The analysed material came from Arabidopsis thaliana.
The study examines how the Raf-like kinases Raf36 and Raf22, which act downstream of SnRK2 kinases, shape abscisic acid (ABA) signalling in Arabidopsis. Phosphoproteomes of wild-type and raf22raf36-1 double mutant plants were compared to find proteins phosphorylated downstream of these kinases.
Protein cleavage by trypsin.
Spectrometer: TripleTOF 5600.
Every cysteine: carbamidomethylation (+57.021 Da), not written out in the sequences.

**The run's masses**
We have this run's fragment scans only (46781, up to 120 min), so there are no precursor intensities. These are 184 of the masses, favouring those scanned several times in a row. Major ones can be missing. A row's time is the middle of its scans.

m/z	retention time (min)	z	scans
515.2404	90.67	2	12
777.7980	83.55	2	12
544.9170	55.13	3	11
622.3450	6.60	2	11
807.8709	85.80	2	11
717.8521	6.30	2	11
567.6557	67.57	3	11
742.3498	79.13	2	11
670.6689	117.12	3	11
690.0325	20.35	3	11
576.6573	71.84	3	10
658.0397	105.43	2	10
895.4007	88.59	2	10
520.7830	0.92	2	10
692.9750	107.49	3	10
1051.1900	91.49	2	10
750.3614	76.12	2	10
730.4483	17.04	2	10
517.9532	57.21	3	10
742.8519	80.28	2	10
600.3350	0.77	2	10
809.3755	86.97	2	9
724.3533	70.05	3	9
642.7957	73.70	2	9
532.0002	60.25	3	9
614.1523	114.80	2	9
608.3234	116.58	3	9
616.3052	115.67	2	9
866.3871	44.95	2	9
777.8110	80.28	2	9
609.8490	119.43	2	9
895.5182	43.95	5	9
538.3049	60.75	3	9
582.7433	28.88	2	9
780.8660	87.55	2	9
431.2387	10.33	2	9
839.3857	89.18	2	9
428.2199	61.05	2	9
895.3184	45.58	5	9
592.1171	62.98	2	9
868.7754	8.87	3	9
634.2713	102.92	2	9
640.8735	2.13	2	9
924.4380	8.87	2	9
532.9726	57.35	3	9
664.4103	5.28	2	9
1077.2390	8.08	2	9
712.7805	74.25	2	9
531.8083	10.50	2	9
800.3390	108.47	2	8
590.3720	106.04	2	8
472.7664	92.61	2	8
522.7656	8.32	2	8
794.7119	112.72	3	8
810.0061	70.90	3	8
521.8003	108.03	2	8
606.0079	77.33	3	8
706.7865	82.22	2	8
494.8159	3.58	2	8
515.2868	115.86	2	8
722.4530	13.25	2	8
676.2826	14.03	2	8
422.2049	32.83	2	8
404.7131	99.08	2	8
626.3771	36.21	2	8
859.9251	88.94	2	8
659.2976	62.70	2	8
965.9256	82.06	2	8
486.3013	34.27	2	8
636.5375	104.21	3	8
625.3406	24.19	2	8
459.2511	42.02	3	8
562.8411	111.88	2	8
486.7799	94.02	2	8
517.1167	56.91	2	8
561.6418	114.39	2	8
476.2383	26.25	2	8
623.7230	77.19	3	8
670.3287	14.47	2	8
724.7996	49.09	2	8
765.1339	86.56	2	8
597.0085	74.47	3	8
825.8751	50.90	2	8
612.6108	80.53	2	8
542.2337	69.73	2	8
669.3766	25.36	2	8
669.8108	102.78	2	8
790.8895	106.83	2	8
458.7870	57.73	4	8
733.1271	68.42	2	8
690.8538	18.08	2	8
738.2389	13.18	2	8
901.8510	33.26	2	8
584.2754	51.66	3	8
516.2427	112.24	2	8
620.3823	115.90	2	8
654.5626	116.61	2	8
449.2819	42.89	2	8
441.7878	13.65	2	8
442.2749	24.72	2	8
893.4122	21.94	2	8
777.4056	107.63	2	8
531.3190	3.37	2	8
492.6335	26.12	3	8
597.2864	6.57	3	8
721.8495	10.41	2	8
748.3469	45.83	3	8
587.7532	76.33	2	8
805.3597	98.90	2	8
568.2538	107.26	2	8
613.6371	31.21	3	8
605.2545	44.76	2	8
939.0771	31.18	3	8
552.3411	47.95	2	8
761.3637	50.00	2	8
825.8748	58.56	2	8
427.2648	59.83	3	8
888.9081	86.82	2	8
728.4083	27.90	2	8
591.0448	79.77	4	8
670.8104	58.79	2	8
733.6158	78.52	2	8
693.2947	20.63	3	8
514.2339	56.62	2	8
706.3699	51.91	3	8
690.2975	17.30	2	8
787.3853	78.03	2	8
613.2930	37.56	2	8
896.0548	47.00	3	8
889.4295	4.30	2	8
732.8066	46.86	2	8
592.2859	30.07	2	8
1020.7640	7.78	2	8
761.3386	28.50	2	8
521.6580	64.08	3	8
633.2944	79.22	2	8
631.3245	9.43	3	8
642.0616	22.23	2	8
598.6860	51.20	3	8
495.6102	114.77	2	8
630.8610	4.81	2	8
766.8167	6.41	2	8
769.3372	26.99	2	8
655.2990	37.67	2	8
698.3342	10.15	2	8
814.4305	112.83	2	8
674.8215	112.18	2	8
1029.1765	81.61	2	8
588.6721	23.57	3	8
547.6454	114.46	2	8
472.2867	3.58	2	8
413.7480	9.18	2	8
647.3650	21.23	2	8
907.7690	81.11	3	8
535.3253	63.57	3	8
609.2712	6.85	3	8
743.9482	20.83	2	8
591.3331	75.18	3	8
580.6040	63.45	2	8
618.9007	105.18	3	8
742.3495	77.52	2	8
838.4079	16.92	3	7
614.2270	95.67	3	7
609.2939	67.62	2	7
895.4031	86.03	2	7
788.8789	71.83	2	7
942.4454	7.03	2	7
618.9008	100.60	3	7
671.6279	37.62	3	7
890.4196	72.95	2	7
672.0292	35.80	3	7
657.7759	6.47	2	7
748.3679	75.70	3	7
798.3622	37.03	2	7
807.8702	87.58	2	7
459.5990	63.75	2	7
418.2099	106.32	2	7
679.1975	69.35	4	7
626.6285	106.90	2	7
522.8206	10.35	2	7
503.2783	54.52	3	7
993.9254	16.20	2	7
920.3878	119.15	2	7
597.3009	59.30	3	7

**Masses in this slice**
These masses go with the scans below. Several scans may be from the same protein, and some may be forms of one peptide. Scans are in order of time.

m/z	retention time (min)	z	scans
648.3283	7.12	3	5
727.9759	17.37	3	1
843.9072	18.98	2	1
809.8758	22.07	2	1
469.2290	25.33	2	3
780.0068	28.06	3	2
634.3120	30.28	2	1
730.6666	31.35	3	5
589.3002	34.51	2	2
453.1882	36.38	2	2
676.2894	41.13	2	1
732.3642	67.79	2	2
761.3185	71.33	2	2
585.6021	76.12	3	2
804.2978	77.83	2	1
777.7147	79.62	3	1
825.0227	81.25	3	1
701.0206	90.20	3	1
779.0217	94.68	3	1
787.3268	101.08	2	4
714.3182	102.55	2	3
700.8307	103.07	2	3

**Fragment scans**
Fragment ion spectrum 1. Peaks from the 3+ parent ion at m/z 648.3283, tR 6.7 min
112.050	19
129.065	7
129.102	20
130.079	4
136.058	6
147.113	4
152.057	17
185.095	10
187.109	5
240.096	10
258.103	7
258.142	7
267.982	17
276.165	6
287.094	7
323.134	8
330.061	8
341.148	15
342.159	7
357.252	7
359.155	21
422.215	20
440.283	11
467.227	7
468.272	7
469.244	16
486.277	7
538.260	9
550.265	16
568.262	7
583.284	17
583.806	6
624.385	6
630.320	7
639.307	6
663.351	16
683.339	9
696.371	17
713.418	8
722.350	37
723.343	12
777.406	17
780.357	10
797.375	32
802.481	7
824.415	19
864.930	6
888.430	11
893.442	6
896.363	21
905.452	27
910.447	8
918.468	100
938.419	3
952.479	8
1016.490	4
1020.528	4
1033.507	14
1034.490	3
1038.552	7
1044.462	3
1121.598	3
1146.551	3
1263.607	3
What each peak is: 129.102 -> y(1)-H2O, 147.113 -> y(1), 187.109 -> a(2), 258.142 -> y(2)-NH3, 422.215 -> y(3), 538.260 -> b(5)-NH3, 550.265 -> y(4), 663.351 -> y(5), 683.339 -> b(6), 777.406 -> y(6), 780.357 -> b(7)-NH3, 797.375 -> b(7), 864.930 -> y(14)++, 888.430 -> y(7)-NH3, 893.442 -> b(8)-NH3, 905.452 -> y(7), 910.447 -> b(8), 1016.490 -> y(8)-NH3, 1020.528 -> b(9)-H2O, 1033.507 -> y(8), 1263.607 -> b(11)-NH3
Top hit: DVKPDQNLQQNLQM(ox)QK
How sure: almost certain, 99%
From: Succinate dehydrogenase assembly factor 4, mitochondrial (Q9FJX4)

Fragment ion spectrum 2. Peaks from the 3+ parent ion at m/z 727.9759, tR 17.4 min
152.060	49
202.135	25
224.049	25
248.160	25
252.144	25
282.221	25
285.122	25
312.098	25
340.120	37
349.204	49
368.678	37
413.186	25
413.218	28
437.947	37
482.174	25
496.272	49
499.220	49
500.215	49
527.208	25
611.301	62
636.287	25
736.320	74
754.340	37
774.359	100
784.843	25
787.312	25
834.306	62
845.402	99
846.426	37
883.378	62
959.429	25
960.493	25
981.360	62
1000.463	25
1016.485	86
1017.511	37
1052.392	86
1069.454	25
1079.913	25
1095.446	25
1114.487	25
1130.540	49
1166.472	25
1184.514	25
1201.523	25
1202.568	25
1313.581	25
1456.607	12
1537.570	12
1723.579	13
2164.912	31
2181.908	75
What each peak is: 248.160 -> y(2), 349.204 -> y(3), 482.174 -> b(9)-H2O++, 496.272 -> y(4), 499.220 -> b(5)-H3PO4, 500.215 -> y(9)-NH3++, 527.208 -> internal-YDFT, 611.301 -> y(5), 736.320 -> y(14)-NH3++, 754.340 -> b(8)-H3PO4, 774.359 -> y(6), 784.843 -> y(15)-NH3++, 834.306 -> b(8)-H2O, 845.402 -> y(7), 883.378 -> b(9)-H3PO4, 959.429 -> y(8), 981.360 -> b(9), 1052.392 -> b(10), 1184.514 -> y(11)-NH3, 1201.523 -> y(11), 1313.581 -> y(12)-NH3
Top hit: RGSES(ph)PGTEANGNAYDFTTK
How sure: highly likely, 90%
Competing matches: RGS(ph)ESPGTEANGNAYDFTTK, less likely, 10%
Too few site-determining ions to place the modification firmly.
From: Serine/threonine protein phosphatase 2A 55 kDa regulatory subunit B beta isoform (PP2AB2, Q39247)

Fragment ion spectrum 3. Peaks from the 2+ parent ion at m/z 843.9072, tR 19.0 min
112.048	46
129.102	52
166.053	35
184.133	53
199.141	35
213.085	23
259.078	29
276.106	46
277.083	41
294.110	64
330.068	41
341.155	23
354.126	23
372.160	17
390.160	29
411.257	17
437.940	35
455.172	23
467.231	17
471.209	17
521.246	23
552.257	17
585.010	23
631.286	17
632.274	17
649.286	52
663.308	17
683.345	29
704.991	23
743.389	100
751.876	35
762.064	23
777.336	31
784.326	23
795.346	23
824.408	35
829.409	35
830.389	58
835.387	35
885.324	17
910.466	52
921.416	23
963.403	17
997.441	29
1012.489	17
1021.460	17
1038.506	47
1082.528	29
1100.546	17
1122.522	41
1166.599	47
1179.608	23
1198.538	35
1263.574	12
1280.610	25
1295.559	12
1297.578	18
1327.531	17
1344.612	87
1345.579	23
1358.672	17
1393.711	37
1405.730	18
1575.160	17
Against scan 1, the neutral mass is about 256.16 Da lighter. Recurring here: scan 1's b(6) and b(8). Moved by the same mass: scan 1's y(3) to 166.053 (y(1) here), y(4) to 294.110 (y(2) here), y(6) to 521.246 (y(4) here), y(7) to 649.286 (y(5) here).
What each peak is: 166.053 -> y(1), 277.083 -> y(2)-NH3, 294.110 -> y(2), 521.246 -> y(4), 632.274 -> y(5)-NH3, 649.286 -> y(5), 683.345 -> b(6), 835.387 -> p-NH3++, 910.466 -> b(8), 1038.506 -> b(9), 1166.599 -> b(10), 1263.574 -> b(11)-NH3, 1280.610 -> b(11), 1344.612 -> y(11), 1393.711 -> b(12)
Top hit: DVKPDQNLQQNLQM(ox)
How sure: almost certain, 99%
From: Succinate dehydrogenase assembly factor 4, mitochondrial (Q9FJX4)

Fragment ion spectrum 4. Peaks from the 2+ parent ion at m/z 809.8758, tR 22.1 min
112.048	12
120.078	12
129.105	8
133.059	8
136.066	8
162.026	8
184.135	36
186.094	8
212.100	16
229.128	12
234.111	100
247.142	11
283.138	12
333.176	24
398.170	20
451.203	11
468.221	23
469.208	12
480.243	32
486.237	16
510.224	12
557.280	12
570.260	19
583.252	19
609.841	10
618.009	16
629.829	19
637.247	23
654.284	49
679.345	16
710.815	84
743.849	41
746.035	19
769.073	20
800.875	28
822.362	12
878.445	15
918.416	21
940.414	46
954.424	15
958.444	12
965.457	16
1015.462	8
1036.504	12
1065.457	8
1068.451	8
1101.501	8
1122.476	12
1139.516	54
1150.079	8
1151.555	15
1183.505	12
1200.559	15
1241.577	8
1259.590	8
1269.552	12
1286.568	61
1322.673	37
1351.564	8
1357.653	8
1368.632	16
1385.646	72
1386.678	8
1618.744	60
What each peak is: 120.078 -> F immonium, 133.059 -> y(1), 234.111 -> y(2), 247.142 -> internal-FV, 283.138 -> b(3), 333.176 -> y(3), 398.170 -> internal-PNAD, 468.221 -> b(5), 469.208 -> internal-PNADA, 480.243 -> y(4), 583.252 -> b(6), 637.247 -> b(7)-NH3, 654.284 -> b(7), 679.345 -> y(6), 800.875 -> p-H2O++, 878.445 -> y(8), 940.414 -> b(10), 965.457 -> y(9), 1036.504 -> y(10), 1068.451 -> b(11), 1122.476 -> b(12)-NH3, 1139.516 -> b(12), 1151.555 -> y(11), 1269.552 -> b(13)-NH3, 1286.568 -> b(13), 1357.653 -> a(14), 1368.632 -> b(14)-NH3, 1385.646 -> b(14), 1618.744 -> p
Top hit: ANPNADASAQQAFVTN
How sure: almost certain, 99%
From: GDSL esterase/lipase ESM1 (ESM1, Q9LJG3)

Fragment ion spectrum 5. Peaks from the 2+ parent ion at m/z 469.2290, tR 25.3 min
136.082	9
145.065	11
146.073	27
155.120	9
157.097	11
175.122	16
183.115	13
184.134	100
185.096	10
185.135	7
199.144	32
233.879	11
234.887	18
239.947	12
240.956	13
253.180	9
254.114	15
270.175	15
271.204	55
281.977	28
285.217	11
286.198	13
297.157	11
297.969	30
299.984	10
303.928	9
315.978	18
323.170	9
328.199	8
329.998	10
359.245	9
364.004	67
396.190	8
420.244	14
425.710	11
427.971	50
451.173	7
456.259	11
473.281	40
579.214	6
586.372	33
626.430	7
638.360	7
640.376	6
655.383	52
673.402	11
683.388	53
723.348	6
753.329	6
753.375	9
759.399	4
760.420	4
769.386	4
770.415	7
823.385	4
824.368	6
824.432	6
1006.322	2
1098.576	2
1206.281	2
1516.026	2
What each peak is: 157.097 -> a(2), 175.122 -> y(1), 185.096 -> b(2), 254.114 -> b(3)-H3PO4, 328.199 -> y(6)-H3PO4++, 359.245 -> y(3), 420.244 -> p-H3PO4++, 425.710 -> y(7)++, 456.259 -> y(4)-NH3, 473.281 -> y(4), 579.214 -> b(5), 586.372 -> y(5), 655.383 -> y(6)-H3PO4, 753.375 -> y(6)
Top hit: SPS(ph)LNALR
How sure: almost certain, 98%
From: Calcium-binding protein CML42 (CML42, Q9SVG9) (or a close relative)

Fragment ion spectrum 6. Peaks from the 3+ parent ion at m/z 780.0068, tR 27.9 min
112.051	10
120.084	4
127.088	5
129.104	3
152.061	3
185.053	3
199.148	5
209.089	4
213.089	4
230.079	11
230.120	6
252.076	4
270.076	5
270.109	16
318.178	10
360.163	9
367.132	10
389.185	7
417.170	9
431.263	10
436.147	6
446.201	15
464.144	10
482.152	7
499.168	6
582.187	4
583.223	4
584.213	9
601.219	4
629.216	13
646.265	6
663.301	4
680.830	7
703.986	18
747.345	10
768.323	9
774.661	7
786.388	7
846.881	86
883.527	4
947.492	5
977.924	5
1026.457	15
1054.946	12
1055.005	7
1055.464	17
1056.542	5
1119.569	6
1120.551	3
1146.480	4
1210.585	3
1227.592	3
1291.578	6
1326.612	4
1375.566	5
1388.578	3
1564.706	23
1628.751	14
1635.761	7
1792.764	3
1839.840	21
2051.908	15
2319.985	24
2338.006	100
What each peak is: 129.104 -> y(1)-H2O, 230.079 -> b(2), 270.076 -> b(3)-NH3, 270.109 -> internal-GPD, 318.178 -> y(3), 367.132 -> b(4)-NH3, 431.263 -> y(4), 482.152 -> b(5)-NH3, 629.216 -> b(6)-NH3, 747.345 -> y(14)++, 846.881 -> y(17)++, 947.492 -> y(8), 977.924 -> y(19)++, 1026.457 -> y(20)++, 1119.569 -> y(10), 1564.706 -> y(15), 1635.761 -> y(16), 1839.840 -> y(18), 2051.908 -> y(20), 2338.006 -> p
Top hit: DNGPDFGAASDGDGDRNM(ox)VLGNK
How sure: almost certain, 99%
From: Phosphoglucomutase, chloroplastic (PGMP, Q9SCY0)

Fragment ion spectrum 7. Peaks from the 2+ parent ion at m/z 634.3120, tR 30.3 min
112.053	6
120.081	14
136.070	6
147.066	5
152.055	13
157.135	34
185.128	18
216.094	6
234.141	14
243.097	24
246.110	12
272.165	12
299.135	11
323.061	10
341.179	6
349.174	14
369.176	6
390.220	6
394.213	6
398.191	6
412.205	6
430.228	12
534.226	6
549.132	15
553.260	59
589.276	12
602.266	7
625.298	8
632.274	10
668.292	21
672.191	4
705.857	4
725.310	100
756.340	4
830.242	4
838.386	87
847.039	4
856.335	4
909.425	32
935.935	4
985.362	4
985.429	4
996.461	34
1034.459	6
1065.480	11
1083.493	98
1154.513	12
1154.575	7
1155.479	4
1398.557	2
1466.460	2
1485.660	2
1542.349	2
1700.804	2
What each peak is: 120.081 -> F immonium, 157.135 -> a(2), 185.128 -> b(2), 234.141 -> y(2), 246.110 -> internal-ASS, 272.165 -> b(3), 341.179 -> b(4)-H2O, 349.174 -> y(3), 430.228 -> b(5), 553.260 -> y(5), 625.298 -> p-H2O++, 668.292 -> y(6), 725.310 -> y(7), 838.386 -> y(8), 909.425 -> y(9), 996.461 -> y(10), 1034.459 -> b(11), 1065.480 -> y(11)-H2O, 1083.493 -> y(11), 1154.513 -> y(12)
Top hit: IASSAIGDFGDSK
How sure: almost certain, 99%
From: Ferredoxin--NADP reductase, leaf isozyme 1, chloroplastic (LFNR1, Q9FKW6)

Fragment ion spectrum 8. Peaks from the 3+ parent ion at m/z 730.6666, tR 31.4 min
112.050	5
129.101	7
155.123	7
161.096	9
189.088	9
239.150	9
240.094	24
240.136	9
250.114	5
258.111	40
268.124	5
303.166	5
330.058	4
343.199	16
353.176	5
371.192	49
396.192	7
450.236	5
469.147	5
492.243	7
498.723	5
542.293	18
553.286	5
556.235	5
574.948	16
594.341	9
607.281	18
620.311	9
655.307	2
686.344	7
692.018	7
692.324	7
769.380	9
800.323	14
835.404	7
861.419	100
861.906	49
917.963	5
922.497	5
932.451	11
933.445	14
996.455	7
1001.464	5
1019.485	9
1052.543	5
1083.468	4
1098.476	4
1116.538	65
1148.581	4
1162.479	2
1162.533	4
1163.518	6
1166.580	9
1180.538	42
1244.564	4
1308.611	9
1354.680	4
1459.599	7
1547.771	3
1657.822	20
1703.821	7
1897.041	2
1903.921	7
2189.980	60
What each peak is: 161.096 -> a(2), 189.088 -> b(2), 258.111 -> b(3)-H3PO4, 371.192 -> b(4)-H3PO4, 498.723 -> y(8)++, 542.293 -> internal-PSTQK, 769.380 -> y(13)++, 800.323 -> y(6), 835.404 -> y(7)-CH4SO, 861.419 -> y(15)++, 917.963 -> y(16)++, 932.451 -> y(8)-CH4SO, 996.455 -> y(8), 1001.464 -> y(17)++, 1019.485 -> y(9)-CH4SO, 1083.468 -> y(9), 1116.538 -> y(10)-CH4SO, 1162.533 -> y(10)-H2O, 1163.518 -> y(10)-NH3, 1180.538 -> y(10), 1308.611 -> y(11), 1657.822 -> y(15)-CH4SO, 1703.821 -> y(15)-H2O, 1903.921 -> y(17)-H3PO4, 2189.980 -> p
Top hit: TSS(ph)IPSTQKPSPVEDSFM(ox)R
How sure: almost certain, 98%
From: Protein PHOSPHATE STARVATION RESPONSE 1 (PHR1, Q94CL7)

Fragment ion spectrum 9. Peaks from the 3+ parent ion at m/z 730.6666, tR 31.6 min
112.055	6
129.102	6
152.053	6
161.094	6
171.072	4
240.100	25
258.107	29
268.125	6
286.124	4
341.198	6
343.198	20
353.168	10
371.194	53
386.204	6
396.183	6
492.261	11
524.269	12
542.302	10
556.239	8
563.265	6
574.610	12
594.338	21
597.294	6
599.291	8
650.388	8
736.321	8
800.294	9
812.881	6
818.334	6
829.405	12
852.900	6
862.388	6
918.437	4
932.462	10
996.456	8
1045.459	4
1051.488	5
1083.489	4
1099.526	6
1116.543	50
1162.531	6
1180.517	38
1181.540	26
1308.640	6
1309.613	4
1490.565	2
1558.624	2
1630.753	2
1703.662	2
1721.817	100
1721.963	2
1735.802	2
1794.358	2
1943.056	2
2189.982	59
What each peak is: 258.107 -> b(3)-H3PO4, 371.194 -> b(4)-H3PO4, 492.261 -> y(4)-CH4SO, 812.881 -> y(14)++, 852.900 -> y(15)-NH3++, 996.456 -> y(8), 1083.489 -> y(9), 1116.543 -> y(10)-CH4SO, 1162.531 -> y(10)-H2O, 1180.517 -> y(10), 1308.640 -> y(11), 1721.817 -> y(15), 2189.982 -> p
Top hit: TS(ph)SIPSTQKPSPVEDSFM(ox)R
How sure: about even, 40%
Competing matches: TSS(ph)IPSTQKPSPVEDSFM(ox)R, less likely, 30%; T(ph)SSIPSTQKPSPVEDSFM(ox)R, less likely, 15%
Too few site-determining ions to place the modification firmly.
From: Protein PHOSPHATE STARVATION RESPONSE 1 (PHR1, Q94CL7)

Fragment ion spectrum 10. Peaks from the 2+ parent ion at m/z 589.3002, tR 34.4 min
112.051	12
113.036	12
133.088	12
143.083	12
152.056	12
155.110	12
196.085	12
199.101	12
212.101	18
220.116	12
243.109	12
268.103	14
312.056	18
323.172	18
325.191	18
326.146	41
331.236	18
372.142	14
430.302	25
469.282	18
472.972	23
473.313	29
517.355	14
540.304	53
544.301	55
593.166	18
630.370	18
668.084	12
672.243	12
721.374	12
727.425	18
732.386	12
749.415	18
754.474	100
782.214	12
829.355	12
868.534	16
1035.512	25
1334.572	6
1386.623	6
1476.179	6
What each peak is: 143.083 -> b(2), 212.101 -> b(3)-H3PO4, 326.146 -> b(4)-H3PO4, 331.236 -> y(3), 430.302 -> y(4), 469.282 -> y(9)-H3PO4++, 540.304 -> p-H3PO4++, 754.474 -> y(7), 829.355 -> b(8)-H2O, 868.534 -> y(8), 1035.512 -> y(9)
Top hit: AAS(ph)NPNLVALK
How sure: about even, 50%
Competing matches: AAS(ph)NPNIVALK, about even, 50%
I/L variants: identical fragment masses.
From: Dentin sialophosphoprotein-like protein (F13G24.180, Q9SD86)

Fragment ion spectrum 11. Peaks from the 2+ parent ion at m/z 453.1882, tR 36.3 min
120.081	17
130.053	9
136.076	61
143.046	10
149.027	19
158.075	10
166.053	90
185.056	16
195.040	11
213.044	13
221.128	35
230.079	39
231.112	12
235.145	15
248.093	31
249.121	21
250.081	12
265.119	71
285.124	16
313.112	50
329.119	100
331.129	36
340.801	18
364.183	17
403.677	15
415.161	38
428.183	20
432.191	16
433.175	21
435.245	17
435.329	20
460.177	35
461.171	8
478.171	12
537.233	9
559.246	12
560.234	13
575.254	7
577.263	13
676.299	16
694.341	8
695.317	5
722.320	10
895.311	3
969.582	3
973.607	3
What each peak is: 120.081 -> F immonium, 136.076 -> Y immonium, 166.053 -> y(1), 221.128 -> internal-TF-CO, 230.079 -> b(2), 231.112 -> internal-TF-H2O, 249.121 -> internal-TF, 265.119 -> y(2)-CH4SO, 313.112 -> b(3)-H2O, 329.119 -> y(2), 331.129 -> b(3), 428.183 -> y(3), 460.177 -> b(4)-H2O, 461.171 -> b(4)-NH3, 559.246 -> b(5)-H2O, 560.234 -> b(5)-NH3, 575.254 -> y(4), 577.263 -> b(5), 676.299 -> y(5), 722.320 -> b(6)-H2O
Top hit: DNTFVYM(ox)
How sure: almost certain, 99%
From: Ferredoxin--NADP reductase, leaf isozyme 1, chloroplastic (LFNR1, Q9FKW6) (or a close relative)

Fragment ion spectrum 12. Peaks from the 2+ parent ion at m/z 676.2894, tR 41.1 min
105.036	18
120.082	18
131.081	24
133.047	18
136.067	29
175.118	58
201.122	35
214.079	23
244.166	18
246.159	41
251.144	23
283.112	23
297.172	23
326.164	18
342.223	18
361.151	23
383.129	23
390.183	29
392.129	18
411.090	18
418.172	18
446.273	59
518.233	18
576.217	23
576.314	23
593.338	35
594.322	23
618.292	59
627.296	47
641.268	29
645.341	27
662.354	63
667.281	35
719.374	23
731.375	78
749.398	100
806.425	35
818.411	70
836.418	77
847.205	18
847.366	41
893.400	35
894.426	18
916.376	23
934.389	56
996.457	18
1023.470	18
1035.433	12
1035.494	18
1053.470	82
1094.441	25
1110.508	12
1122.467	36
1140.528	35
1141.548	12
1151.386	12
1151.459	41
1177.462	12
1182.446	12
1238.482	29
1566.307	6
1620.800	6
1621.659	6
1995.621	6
What each peak is: 120.082 -> F immonium, 175.118 -> y(1), 201.122 -> b(2), 246.159 -> y(2), 418.172 -> b(4), 446.273 -> y(4), 576.314 -> y(5)-NH3, 593.338 -> y(5), 627.296 -> p-H3PO4++, 662.354 -> y(6)-H3PO4, 667.281 -> p-H2O++, 749.398 -> y(7)-H3PO4, 836.418 -> y(8)-H3PO4, 847.366 -> y(7), 916.376 -> y(8)-H2O, 934.389 -> y(8), 996.457 -> y(9)-H3PO4, 1053.470 -> y(10)-H3PO4, 1094.441 -> y(9), 1140.528 -> y(11)-H3PO4, 1151.459 -> y(10), 1177.462 -> b(11), 1238.482 -> y(11)
Top hit: LSGCSSS(ph)FSLAR
How sure: highly likely, 95%
From: Protein kinase superfamily protein (At3g58690, F4J5Y7)

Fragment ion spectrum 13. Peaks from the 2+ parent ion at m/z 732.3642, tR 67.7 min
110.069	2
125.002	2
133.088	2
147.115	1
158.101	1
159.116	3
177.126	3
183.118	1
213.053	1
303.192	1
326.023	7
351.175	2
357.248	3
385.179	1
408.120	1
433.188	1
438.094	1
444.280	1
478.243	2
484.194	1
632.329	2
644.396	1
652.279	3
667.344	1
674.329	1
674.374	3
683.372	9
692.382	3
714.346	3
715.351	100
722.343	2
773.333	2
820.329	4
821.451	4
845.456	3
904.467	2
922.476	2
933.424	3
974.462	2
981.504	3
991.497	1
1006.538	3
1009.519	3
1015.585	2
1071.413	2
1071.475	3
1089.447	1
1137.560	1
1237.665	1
What each peak is: 147.115 -> y(1), 351.175 -> b(3)-H3PO4, 357.248 -> y(3), 444.280 -> y(4), 644.396 -> y(6), 683.372 -> p-H3PO4++, 820.329 -> b(7), 922.476 -> b(9)-H3PO4, 933.424 -> b(8), 1009.519 -> b(10)-H3PO4, 1015.585 -> y(10)
Top hit: (pyro)-QRT(ph)GLSNLSSPLK
How sure: highly likely, 85%
Competing matches: (pyro)-QRTGLS(ph)NLSSPLK, less likely, 10%
Too few site-determining ions to place the modification firmly.
From: Probable serine/threonine protein phosphatase 2A regulatory subunit B''delta (B''DELTA, Q9SLI8)

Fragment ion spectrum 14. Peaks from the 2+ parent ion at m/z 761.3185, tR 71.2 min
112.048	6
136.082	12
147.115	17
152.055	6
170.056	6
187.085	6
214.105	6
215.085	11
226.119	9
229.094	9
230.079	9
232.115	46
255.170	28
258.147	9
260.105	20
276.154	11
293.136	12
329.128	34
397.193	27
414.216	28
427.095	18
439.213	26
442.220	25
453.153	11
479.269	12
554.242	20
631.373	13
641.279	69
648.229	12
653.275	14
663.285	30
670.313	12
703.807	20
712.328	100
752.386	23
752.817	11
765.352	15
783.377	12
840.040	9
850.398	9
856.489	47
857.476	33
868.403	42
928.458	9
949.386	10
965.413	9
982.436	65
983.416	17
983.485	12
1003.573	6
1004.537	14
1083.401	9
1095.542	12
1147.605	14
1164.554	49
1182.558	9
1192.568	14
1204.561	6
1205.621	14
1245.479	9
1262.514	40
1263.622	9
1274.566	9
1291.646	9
What each peak is: 147.115 -> y(1), 232.115 -> a(2), 258.147 -> y(2)-H2O, 260.105 -> b(2), 276.154 -> y(2), 329.128 -> b(3)-H3PO4, 427.095 -> b(3), 439.213 -> y(3), 442.220 -> b(4)-H3PO4, 554.242 -> y(4), 641.279 -> y(5), 712.328 -> p-H3PO4++, 752.817 -> p-NH3++, 783.377 -> b(7)-H3PO4, 850.398 -> y(7)-H2O, 868.403 -> y(7), 965.413 -> y(8)-NH3, 982.436 -> y(8), 1083.401 -> b(9), 1095.542 -> y(9), 1164.554 -> y(10)-H3PO4, 1245.479 -> y(10)-NH3, 1262.514 -> y(10), 1263.622 -> y(11)-H3PO4
Top hit: CVS(ph)LNNLSDYEK
How sure: almost certain, 99%
From: hypothetical protein (At1g19000, A0A178W7J9)

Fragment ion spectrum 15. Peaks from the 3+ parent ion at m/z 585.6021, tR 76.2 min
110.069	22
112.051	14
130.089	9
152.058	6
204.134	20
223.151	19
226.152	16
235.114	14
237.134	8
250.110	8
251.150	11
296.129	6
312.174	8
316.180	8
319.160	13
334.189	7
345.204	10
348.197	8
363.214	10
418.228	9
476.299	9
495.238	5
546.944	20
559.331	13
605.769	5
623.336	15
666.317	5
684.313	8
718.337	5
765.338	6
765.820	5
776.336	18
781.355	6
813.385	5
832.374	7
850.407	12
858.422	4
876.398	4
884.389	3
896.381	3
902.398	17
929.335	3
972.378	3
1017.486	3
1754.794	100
What each peak is: 110.069 -> H immonium, 130.089 -> y(1)-NH3, 204.134 -> y(2), 226.152 -> b(2), 312.174 -> b(5)++, 319.160 -> y(3), 345.204 -> b(3)-H2O, 363.214 -> b(3), 418.228 -> y(4), 476.299 -> b(4), 495.238 -> internal-PHLM(ox), 559.331 -> b(5)-CH4SO, 623.336 -> b(5), 666.317 -> y(6)-H2O, 765.338 -> y(13)++, 776.336 -> b(13)++, 850.407 -> y(8)-H3PO4, 1754.794 -> p
Top hit: KPHLM(ox)PSS(ph)PEHVDGK
How sure: highly likely, 90%
Competing matches: KPHLM(ox)PS(ph)SPEHVDGK, less likely, 10%
Too few site-determining ions to place the modification firmly.
From: Protein THALLO (THAL, Q8L3P4)

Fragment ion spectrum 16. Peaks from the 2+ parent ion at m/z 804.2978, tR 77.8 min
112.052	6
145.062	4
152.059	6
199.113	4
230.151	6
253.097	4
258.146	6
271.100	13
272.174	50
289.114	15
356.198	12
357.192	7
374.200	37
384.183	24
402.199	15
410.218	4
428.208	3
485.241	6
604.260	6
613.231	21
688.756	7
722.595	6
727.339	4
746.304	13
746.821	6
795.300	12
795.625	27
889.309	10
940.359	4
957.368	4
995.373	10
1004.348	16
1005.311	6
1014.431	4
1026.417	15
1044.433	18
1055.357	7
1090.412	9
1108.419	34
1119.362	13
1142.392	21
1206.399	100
What each peak is: 145.062 -> b(2), 258.146 -> internal-SGI, 271.100 -> b(4)-H2O, 272.174 -> y(2), 289.114 -> b(4), 384.183 -> b(5)-H2O, 402.199 -> b(5), 604.260 -> b(7), 613.231 -> y(5), 688.756 -> y(12)++, 795.300 -> p-H2O++, 889.309 -> y(7), 995.373 -> b(10), 1004.348 -> y(8), 1108.419 -> y(10)-H3PO4, 1119.362 -> y(9), 1206.399 -> y(10)
Top hit: GSSGISDDM(ox)ESSS(ph)PR
How sure: highly likely, 90%
From: Vacuolar sorting protein 39 (VPS39, Q8L5Y0)

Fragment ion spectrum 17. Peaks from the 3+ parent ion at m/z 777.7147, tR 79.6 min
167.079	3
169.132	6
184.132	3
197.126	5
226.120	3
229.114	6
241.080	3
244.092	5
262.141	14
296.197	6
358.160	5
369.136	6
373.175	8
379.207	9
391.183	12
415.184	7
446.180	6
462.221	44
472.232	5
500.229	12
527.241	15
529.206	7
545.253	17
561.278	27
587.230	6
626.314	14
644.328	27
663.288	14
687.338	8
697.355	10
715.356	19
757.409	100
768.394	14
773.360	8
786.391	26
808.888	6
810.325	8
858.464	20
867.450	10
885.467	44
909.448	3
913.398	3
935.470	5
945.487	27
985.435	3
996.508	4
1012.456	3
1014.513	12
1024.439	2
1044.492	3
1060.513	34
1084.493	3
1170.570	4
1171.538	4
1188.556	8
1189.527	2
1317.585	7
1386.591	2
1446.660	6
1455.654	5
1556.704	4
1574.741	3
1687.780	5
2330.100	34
What each peak is: 169.132 -> internal-PV-CO, 197.126 -> internal-PV, 244.092 -> internal-QD, 262.141 -> y(2), 296.197 -> internal-PVV, 358.160 -> internal-VEE, 373.175 -> y(3)-H2O, 379.207 -> y(7)++, 391.183 -> y(3), 415.184 -> internal-VAED, 446.180 -> b(5), 462.221 -> y(4), 527.241 -> b(6)-H2O, 545.253 -> b(6), 561.278 -> y(5), 626.314 -> b(7)-H2O, 644.328 -> b(7), 697.355 -> b(8)-H2O, 715.356 -> b(8), 757.409 -> y(7), 768.394 -> b(9)-H2O, 773.360 -> y(14)++, 786.391 -> b(9), 808.888 -> y(15)++, 858.464 -> y(8), 867.450 -> b(10)-H2O, 885.467 -> b(10), 945.487 -> y(9), 996.508 -> b(11)-H2O, 1014.513 -> b(11), 1060.513 -> y(10), 1170.570 -> y(11)-H2O, 1171.538 -> y(11)-NH3, 1188.556 -> y(11), 1446.660 -> y(13), 1455.654 -> b(15)-H2O, 1556.704 -> b(16)-H2O, 1574.741 -> b(16), 1687.780 -> y(16)
Top hit: ATGTDVVAAVEEQDSTPVVAEDK
How sure: almost certain, 99%
From: Polyprotein of EF-Ts, chloroplastic (PETs, Q9SZD6)

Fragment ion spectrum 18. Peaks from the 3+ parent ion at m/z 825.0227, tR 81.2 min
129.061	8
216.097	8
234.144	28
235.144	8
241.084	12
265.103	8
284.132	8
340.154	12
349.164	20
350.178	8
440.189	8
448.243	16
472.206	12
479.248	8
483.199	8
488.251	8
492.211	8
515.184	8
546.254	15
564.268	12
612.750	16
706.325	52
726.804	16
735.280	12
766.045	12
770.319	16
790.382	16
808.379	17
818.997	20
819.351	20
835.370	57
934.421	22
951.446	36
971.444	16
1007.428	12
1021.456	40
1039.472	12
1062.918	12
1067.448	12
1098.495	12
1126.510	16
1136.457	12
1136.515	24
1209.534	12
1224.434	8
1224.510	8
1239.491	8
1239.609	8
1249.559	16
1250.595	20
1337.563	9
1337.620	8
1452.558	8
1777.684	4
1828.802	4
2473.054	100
What each peak is: 234.144 -> y(2), 448.243 -> y(4), 612.750 -> b(10)++, 706.325 -> y(6), 726.804 -> b(12)++, 770.319 -> b(13)++, 819.351 -> p-NH3+++, 835.370 -> y(7), 934.421 -> y(8), 1021.456 -> y(9), 1039.472 -> y(18)++, 1126.510 -> b(10)-H3PO4, 1136.515 -> y(10), 1239.609 -> b(11)-H3PO4, 1249.559 -> y(11), 1337.563 -> b(11), 2473.054 -> p
Top hit: S(ph)EVSPERETELDSVEEEVDSK
How sure: more likely than not, 80%
Competing matches: SEVS(ph)PERETELDSVEEEVDSK, less likely, 10%
Too few site-determining ions to place the modification firmly.
From: Putative WEB family protein At1g65010, chloroplastic (At1g65010, F4I8B9)

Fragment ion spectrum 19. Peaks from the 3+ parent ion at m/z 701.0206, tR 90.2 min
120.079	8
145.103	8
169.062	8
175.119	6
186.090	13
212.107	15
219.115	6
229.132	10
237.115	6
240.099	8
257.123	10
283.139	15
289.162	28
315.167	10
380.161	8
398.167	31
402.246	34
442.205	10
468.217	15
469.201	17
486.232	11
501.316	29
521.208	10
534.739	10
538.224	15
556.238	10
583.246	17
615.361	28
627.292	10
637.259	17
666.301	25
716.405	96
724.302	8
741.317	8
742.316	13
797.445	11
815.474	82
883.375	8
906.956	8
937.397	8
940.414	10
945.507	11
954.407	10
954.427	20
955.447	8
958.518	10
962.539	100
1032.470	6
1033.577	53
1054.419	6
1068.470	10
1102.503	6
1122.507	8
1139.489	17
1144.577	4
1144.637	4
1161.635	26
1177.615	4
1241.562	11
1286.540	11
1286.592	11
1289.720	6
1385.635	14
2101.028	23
Relative to scan 4, this peptide measures about 482.30 Da heavier. Recurring here: scan 4's b(3), b(5), b(6), b(10), b(11), b(13) and b(14). Moved by the same mass: scan 4's y(1) to 615.361 (y(5) here), y(2) to 716.405 (y(6) here), y(3) to 815.474 (y(7) here), y(4) to 962.539 (y(8) here), y(6) to 1161.635 (y(10) here).
What each peak is: 120.079 -> F immonium, 169.062 -> b(2)-NH3, 175.119 -> y(1), 186.090 -> b(2), 229.132 -> internal-QQ-CO, 257.123 -> internal-QQ, 283.139 -> b(3), 289.162 -> y(2), 315.167 -> internal-VTN, 380.161 -> b(4)-NH3, 398.167 -> internal-PNAD, 402.246 -> y(3), 468.217 -> b(5), 469.201 -> internal-PNADA, 501.316 -> y(4), 556.238 -> internal-PNADAS, 583.246 -> b(6), 615.361 -> y(5), 637.259 -> b(7)-NH3, 716.405 -> y(6), 741.317 -> b(8), 815.474 -> y(7), 940.414 -> b(10), 945.507 -> y(8)-NH3, 962.539 -> y(8), 1033.577 -> y(9), 1068.470 -> b(11), 1161.635 -> y(10), 1286.592 -> b(13), 1385.635 -> b(14)
Top hit: ANPNADASAQQAFVTNVINR
How sure: almost certain, 99%
From: GDSL esterase/lipase ESM1 (ESM1, Q9LJG3)

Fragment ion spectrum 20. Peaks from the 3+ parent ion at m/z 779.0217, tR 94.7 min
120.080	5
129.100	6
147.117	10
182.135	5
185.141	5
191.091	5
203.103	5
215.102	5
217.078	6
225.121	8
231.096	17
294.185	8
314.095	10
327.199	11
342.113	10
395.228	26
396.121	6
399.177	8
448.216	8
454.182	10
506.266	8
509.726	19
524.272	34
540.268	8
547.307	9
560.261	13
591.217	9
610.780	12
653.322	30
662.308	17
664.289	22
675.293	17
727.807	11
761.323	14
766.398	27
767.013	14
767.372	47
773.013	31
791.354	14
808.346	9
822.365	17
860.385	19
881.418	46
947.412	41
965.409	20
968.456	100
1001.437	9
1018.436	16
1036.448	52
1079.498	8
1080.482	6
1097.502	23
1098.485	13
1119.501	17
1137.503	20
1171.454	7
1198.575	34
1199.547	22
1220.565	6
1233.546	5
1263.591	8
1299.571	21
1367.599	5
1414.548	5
What each peak is: 120.080 -> F immonium, 203.103 -> internal-TT, 215.102 -> internal-VD, 231.096 -> internal-TE, 294.185 -> y(2), 395.228 -> y(3), 448.216 -> b(4), 506.266 -> y(4)-H2O, 509.726 -> b(10)-H2O++, 524.272 -> y(4), 560.261 -> b(11)-H2O++, 610.780 -> b(12)-H2O++, 653.322 -> y(5), 662.308 -> b(6), 675.293 -> b(13)-H2O++, 727.807 -> b(14)++, 766.398 -> y(6), 773.013 -> p-H2O+++, 791.354 -> b(7), 860.385 -> b(8)-H2O, 881.418 -> y(7), 947.412 -> b(9)-H2O, 965.409 -> b(9), 968.456 -> y(8), 1018.436 -> b(10)-H2O, 1036.448 -> b(10), 1079.498 -> y(9)-H2O, 1080.482 -> y(9)-NH3, 1097.502 -> y(9), 1119.501 -> b(11)-H2O, 1137.503 -> b(11), 1220.565 -> b(12)-H2O, 1299.571 -> y(11), 1367.599 -> b(13)
Top hit: KGDFVDESSATTESDIEETFK
How sure: about even, 50%
Competing matches: KGDFVDESSATTESDLEETFK, about even, 50%
I/L variants: identical fragment masses.
From: Phosphoenolpyruvate carboxylase 3 (PPC3, Q84VW9) (or a close relative)

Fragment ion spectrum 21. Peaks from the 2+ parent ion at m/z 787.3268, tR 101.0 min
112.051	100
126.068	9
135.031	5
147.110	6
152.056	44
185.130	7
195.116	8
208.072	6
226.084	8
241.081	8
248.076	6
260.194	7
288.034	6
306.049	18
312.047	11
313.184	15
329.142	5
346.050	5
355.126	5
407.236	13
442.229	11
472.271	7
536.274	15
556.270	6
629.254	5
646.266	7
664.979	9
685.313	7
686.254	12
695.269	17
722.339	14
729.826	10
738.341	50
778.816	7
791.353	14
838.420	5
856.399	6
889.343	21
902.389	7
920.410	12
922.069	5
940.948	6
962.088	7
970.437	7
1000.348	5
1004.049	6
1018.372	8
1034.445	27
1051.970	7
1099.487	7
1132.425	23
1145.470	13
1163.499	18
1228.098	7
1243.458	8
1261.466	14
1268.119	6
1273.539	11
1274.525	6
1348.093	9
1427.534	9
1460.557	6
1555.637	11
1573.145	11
What each peak is: 185.130 -> b(2), 260.194 -> y(2), 313.184 -> b(3), 329.142 -> internal-AQE, 407.236 -> y(3), 442.229 -> b(4), 536.274 -> y(4), 556.270 -> b(5), 646.266 -> y(11)-H3PO4++, 685.313 -> b(6), 686.254 -> y(11)-H2O++, 695.269 -> y(11)++, 722.339 -> y(6), 738.341 -> p-H3PO4++, 778.816 -> p-NH3++, 791.353 -> y(7)-H3PO4, 889.343 -> y(7), 920.410 -> y(8)-H3PO4, 1018.372 -> y(8), 1034.445 -> y(9)-H3PO4, 1132.425 -> y(9), 1163.499 -> y(10)-H3PO4, 1243.458 -> y(10)-H2O, 1261.466 -> y(10), 1427.534 -> b(12), 1460.557 -> y(12)
Top hit: IAQENES(ph)GEEM(ox)LK
How sure: almost certain, 99%
From: GLABROUS1 enhancer-binding protein-like 1 (GPL1, Q8VYD2)

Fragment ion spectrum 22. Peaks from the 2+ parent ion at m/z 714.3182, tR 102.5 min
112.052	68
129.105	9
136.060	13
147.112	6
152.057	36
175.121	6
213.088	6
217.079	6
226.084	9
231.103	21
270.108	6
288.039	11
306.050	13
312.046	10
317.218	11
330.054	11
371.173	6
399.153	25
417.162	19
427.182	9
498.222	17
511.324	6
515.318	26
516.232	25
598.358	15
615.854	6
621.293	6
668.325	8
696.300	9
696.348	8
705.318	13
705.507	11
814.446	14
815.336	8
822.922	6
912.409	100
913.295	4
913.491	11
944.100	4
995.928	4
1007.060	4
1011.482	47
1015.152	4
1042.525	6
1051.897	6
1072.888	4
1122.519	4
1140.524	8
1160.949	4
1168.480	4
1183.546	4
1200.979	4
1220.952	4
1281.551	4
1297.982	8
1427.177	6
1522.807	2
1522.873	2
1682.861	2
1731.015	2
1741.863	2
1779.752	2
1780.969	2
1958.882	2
What each peak is: 147.112 -> y(1), 270.108 -> b(3)-H2O, 317.218 -> y(3), 399.153 -> b(4)-H2O, 417.162 -> b(4), 498.222 -> b(5)-H2O, 515.318 -> y(5), 516.232 -> b(5), 598.358 -> y(6)-H3PO4, 621.293 -> y(11)++, 705.318 -> p-H2O++, 814.446 -> y(8)-H3PO4, 815.336 -> b(8)-H3PO4, 912.409 -> y(8), 913.491 -> y(9)-H3PO4, 1011.482 -> y(9), 1042.525 -> y(10)-H3PO4, 1122.519 -> y(10)-H2O, 1140.524 -> y(10), 1183.546 -> b(12)-H3PO4
Top hit: ADTEVSET(ph)PTAVK
How sure: almost certain, 98%
From: Eukaryotic translation initiation factor 4B2 (EIF4B2, Q9SAD7)

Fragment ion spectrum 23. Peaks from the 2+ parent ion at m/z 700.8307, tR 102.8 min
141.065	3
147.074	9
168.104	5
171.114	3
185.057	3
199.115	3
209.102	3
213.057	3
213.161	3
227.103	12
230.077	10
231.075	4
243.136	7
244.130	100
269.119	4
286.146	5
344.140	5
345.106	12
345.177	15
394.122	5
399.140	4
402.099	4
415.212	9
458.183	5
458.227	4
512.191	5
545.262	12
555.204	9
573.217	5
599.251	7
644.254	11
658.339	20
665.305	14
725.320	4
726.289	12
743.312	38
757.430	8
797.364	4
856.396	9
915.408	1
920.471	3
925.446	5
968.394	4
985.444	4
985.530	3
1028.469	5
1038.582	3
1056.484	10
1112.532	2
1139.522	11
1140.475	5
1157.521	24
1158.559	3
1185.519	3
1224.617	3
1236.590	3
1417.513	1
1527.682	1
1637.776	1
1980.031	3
What each peak is: 147.074 -> y(1), 171.114 -> internal-AV, 213.161 -> internal-VL, 227.103 -> y(2)-NH3, 230.077 -> b(2), 244.130 -> y(2), 345.106 -> b(3), 345.177 -> y(3), 458.183 -> b(4), 545.262 -> y(5), 555.204 -> b(5)-H2O, 573.217 -> b(5), 644.254 -> b(6), 658.339 -> y(6), 725.320 -> b(7)-H2O, 726.289 -> b(7)-NH3, 743.312 -> b(7), 856.396 -> b(8), 925.446 -> y(9)-H2O, 985.444 -> b(9), 1056.484 -> b(10), 1139.522 -> b(11)-H2O, 1157.521 -> b(11), 1236.590 -> b(12)-H2O
Top hit: NDDLDAVLEATPQ
How sure: almost certain, 99%
From: Uncharacterized protein (C24_LOCUS1658, A0A5S9UQ30)

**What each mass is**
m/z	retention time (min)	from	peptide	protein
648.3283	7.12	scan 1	DVKPDQNLQQNLQM(ox)QK	Succinate dehydrogenase assembly factor 4, mitochondrial (Q9FJX4)
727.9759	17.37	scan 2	RGSES(ph)PGTEANGNAYDFTTK (site uncertain)	PP2AB2
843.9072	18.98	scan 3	DVKPDQNLQQNLQM(ox)	Succinate dehydrogenase assembly factor 4, mitochondrial (Q9FJX4)
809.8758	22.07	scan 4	ANPNADASAQQAFVTN	ESM1
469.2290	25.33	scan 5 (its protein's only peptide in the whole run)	SPS(ph)LNALR	CML42 (or a close relative) (rests on one peptide)
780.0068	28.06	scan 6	DNGPDFGAASDGDGDRNM(ox)VLGNK	PGMP
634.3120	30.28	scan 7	IASSAIGDFGDSK	LFNR1
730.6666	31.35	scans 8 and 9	TSS(ph)IPSTQKPSPVEDSFM(ox)R	PHR1
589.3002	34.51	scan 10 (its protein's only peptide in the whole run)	AAS(ph)NPNLVALK (I or L uncertain)	F13G24.180 (rests on one peptide)
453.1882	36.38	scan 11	DNTFVYM(ox)	LFNR1 (or a close relative)
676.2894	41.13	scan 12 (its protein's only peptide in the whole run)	LSGCSSS(ph)FSLAR	Protein kinase superfamily protein (F4J5Y7) (rests on one peptide)
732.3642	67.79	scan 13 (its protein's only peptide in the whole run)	(pyro)-QRT(ph)GLSNLSSPLK (site uncertain)	B''DELTA (rests on one peptide)
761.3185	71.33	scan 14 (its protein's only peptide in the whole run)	CVS(ph)LNNLSDYEK	hypothetical protein (A0A178W7J9) (rests on one peptide)
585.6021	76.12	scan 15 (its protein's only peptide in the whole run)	KPHLM(ox)PSS(ph)PEHVDGK (site uncertain)	THAL (rests on one peptide)
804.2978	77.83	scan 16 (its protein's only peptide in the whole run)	GSSGISDDM(ox)ESSS(ph)PR	VPS39 (rests on one peptide)
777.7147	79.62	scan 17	ATGTDVVAAVEEQDSTPVVAEDK	PETs
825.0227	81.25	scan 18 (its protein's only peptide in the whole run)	S(ph)EVSPERETELDSVEEEVDSK (site uncertain)	At1g65010 (rests on one peptide)
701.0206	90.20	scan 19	ANPNADASAQQAFVTNVINR	ESM1
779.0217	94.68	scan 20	KGDFVDESSATTESDIEETFK (I or L uncertain)	PPC3 (or a close relative)
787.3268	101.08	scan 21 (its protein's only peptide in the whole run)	IAQENES(ph)GEEM(ox)LK	GPL1 (rests on one peptide)
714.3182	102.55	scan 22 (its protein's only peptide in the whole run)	ADTEVSET(ph)PTAVK	EIF4B2 (rests on one peptide)
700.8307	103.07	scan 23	NDDLDAVLEATPQ	Uncharacterized protein (A0A5S9UQ30)

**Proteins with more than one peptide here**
- Scans 1 and 3: 2 peptides of Succinate dehydrogenase assembly factor 4, mitochondrial (Q9FJX4). These scans cover residues 48-63 of its 226 residues.
- Scans 4 and 19: 2 peptides of GDSL esterase/lipase ESM1 (ESM1, Q9LJG3). These scans cover residues 170-189 of its 392 residues.
- Scans 7 and 11: 2 peptides of Ferredoxin--NADP reductase, leaf isozyme 1, chloroplastic (LFNR1, Q9FKW6). These scans cover residues 143-155 and 311-317 of its 360 residues. 1 of the peptides could also come from a close relative.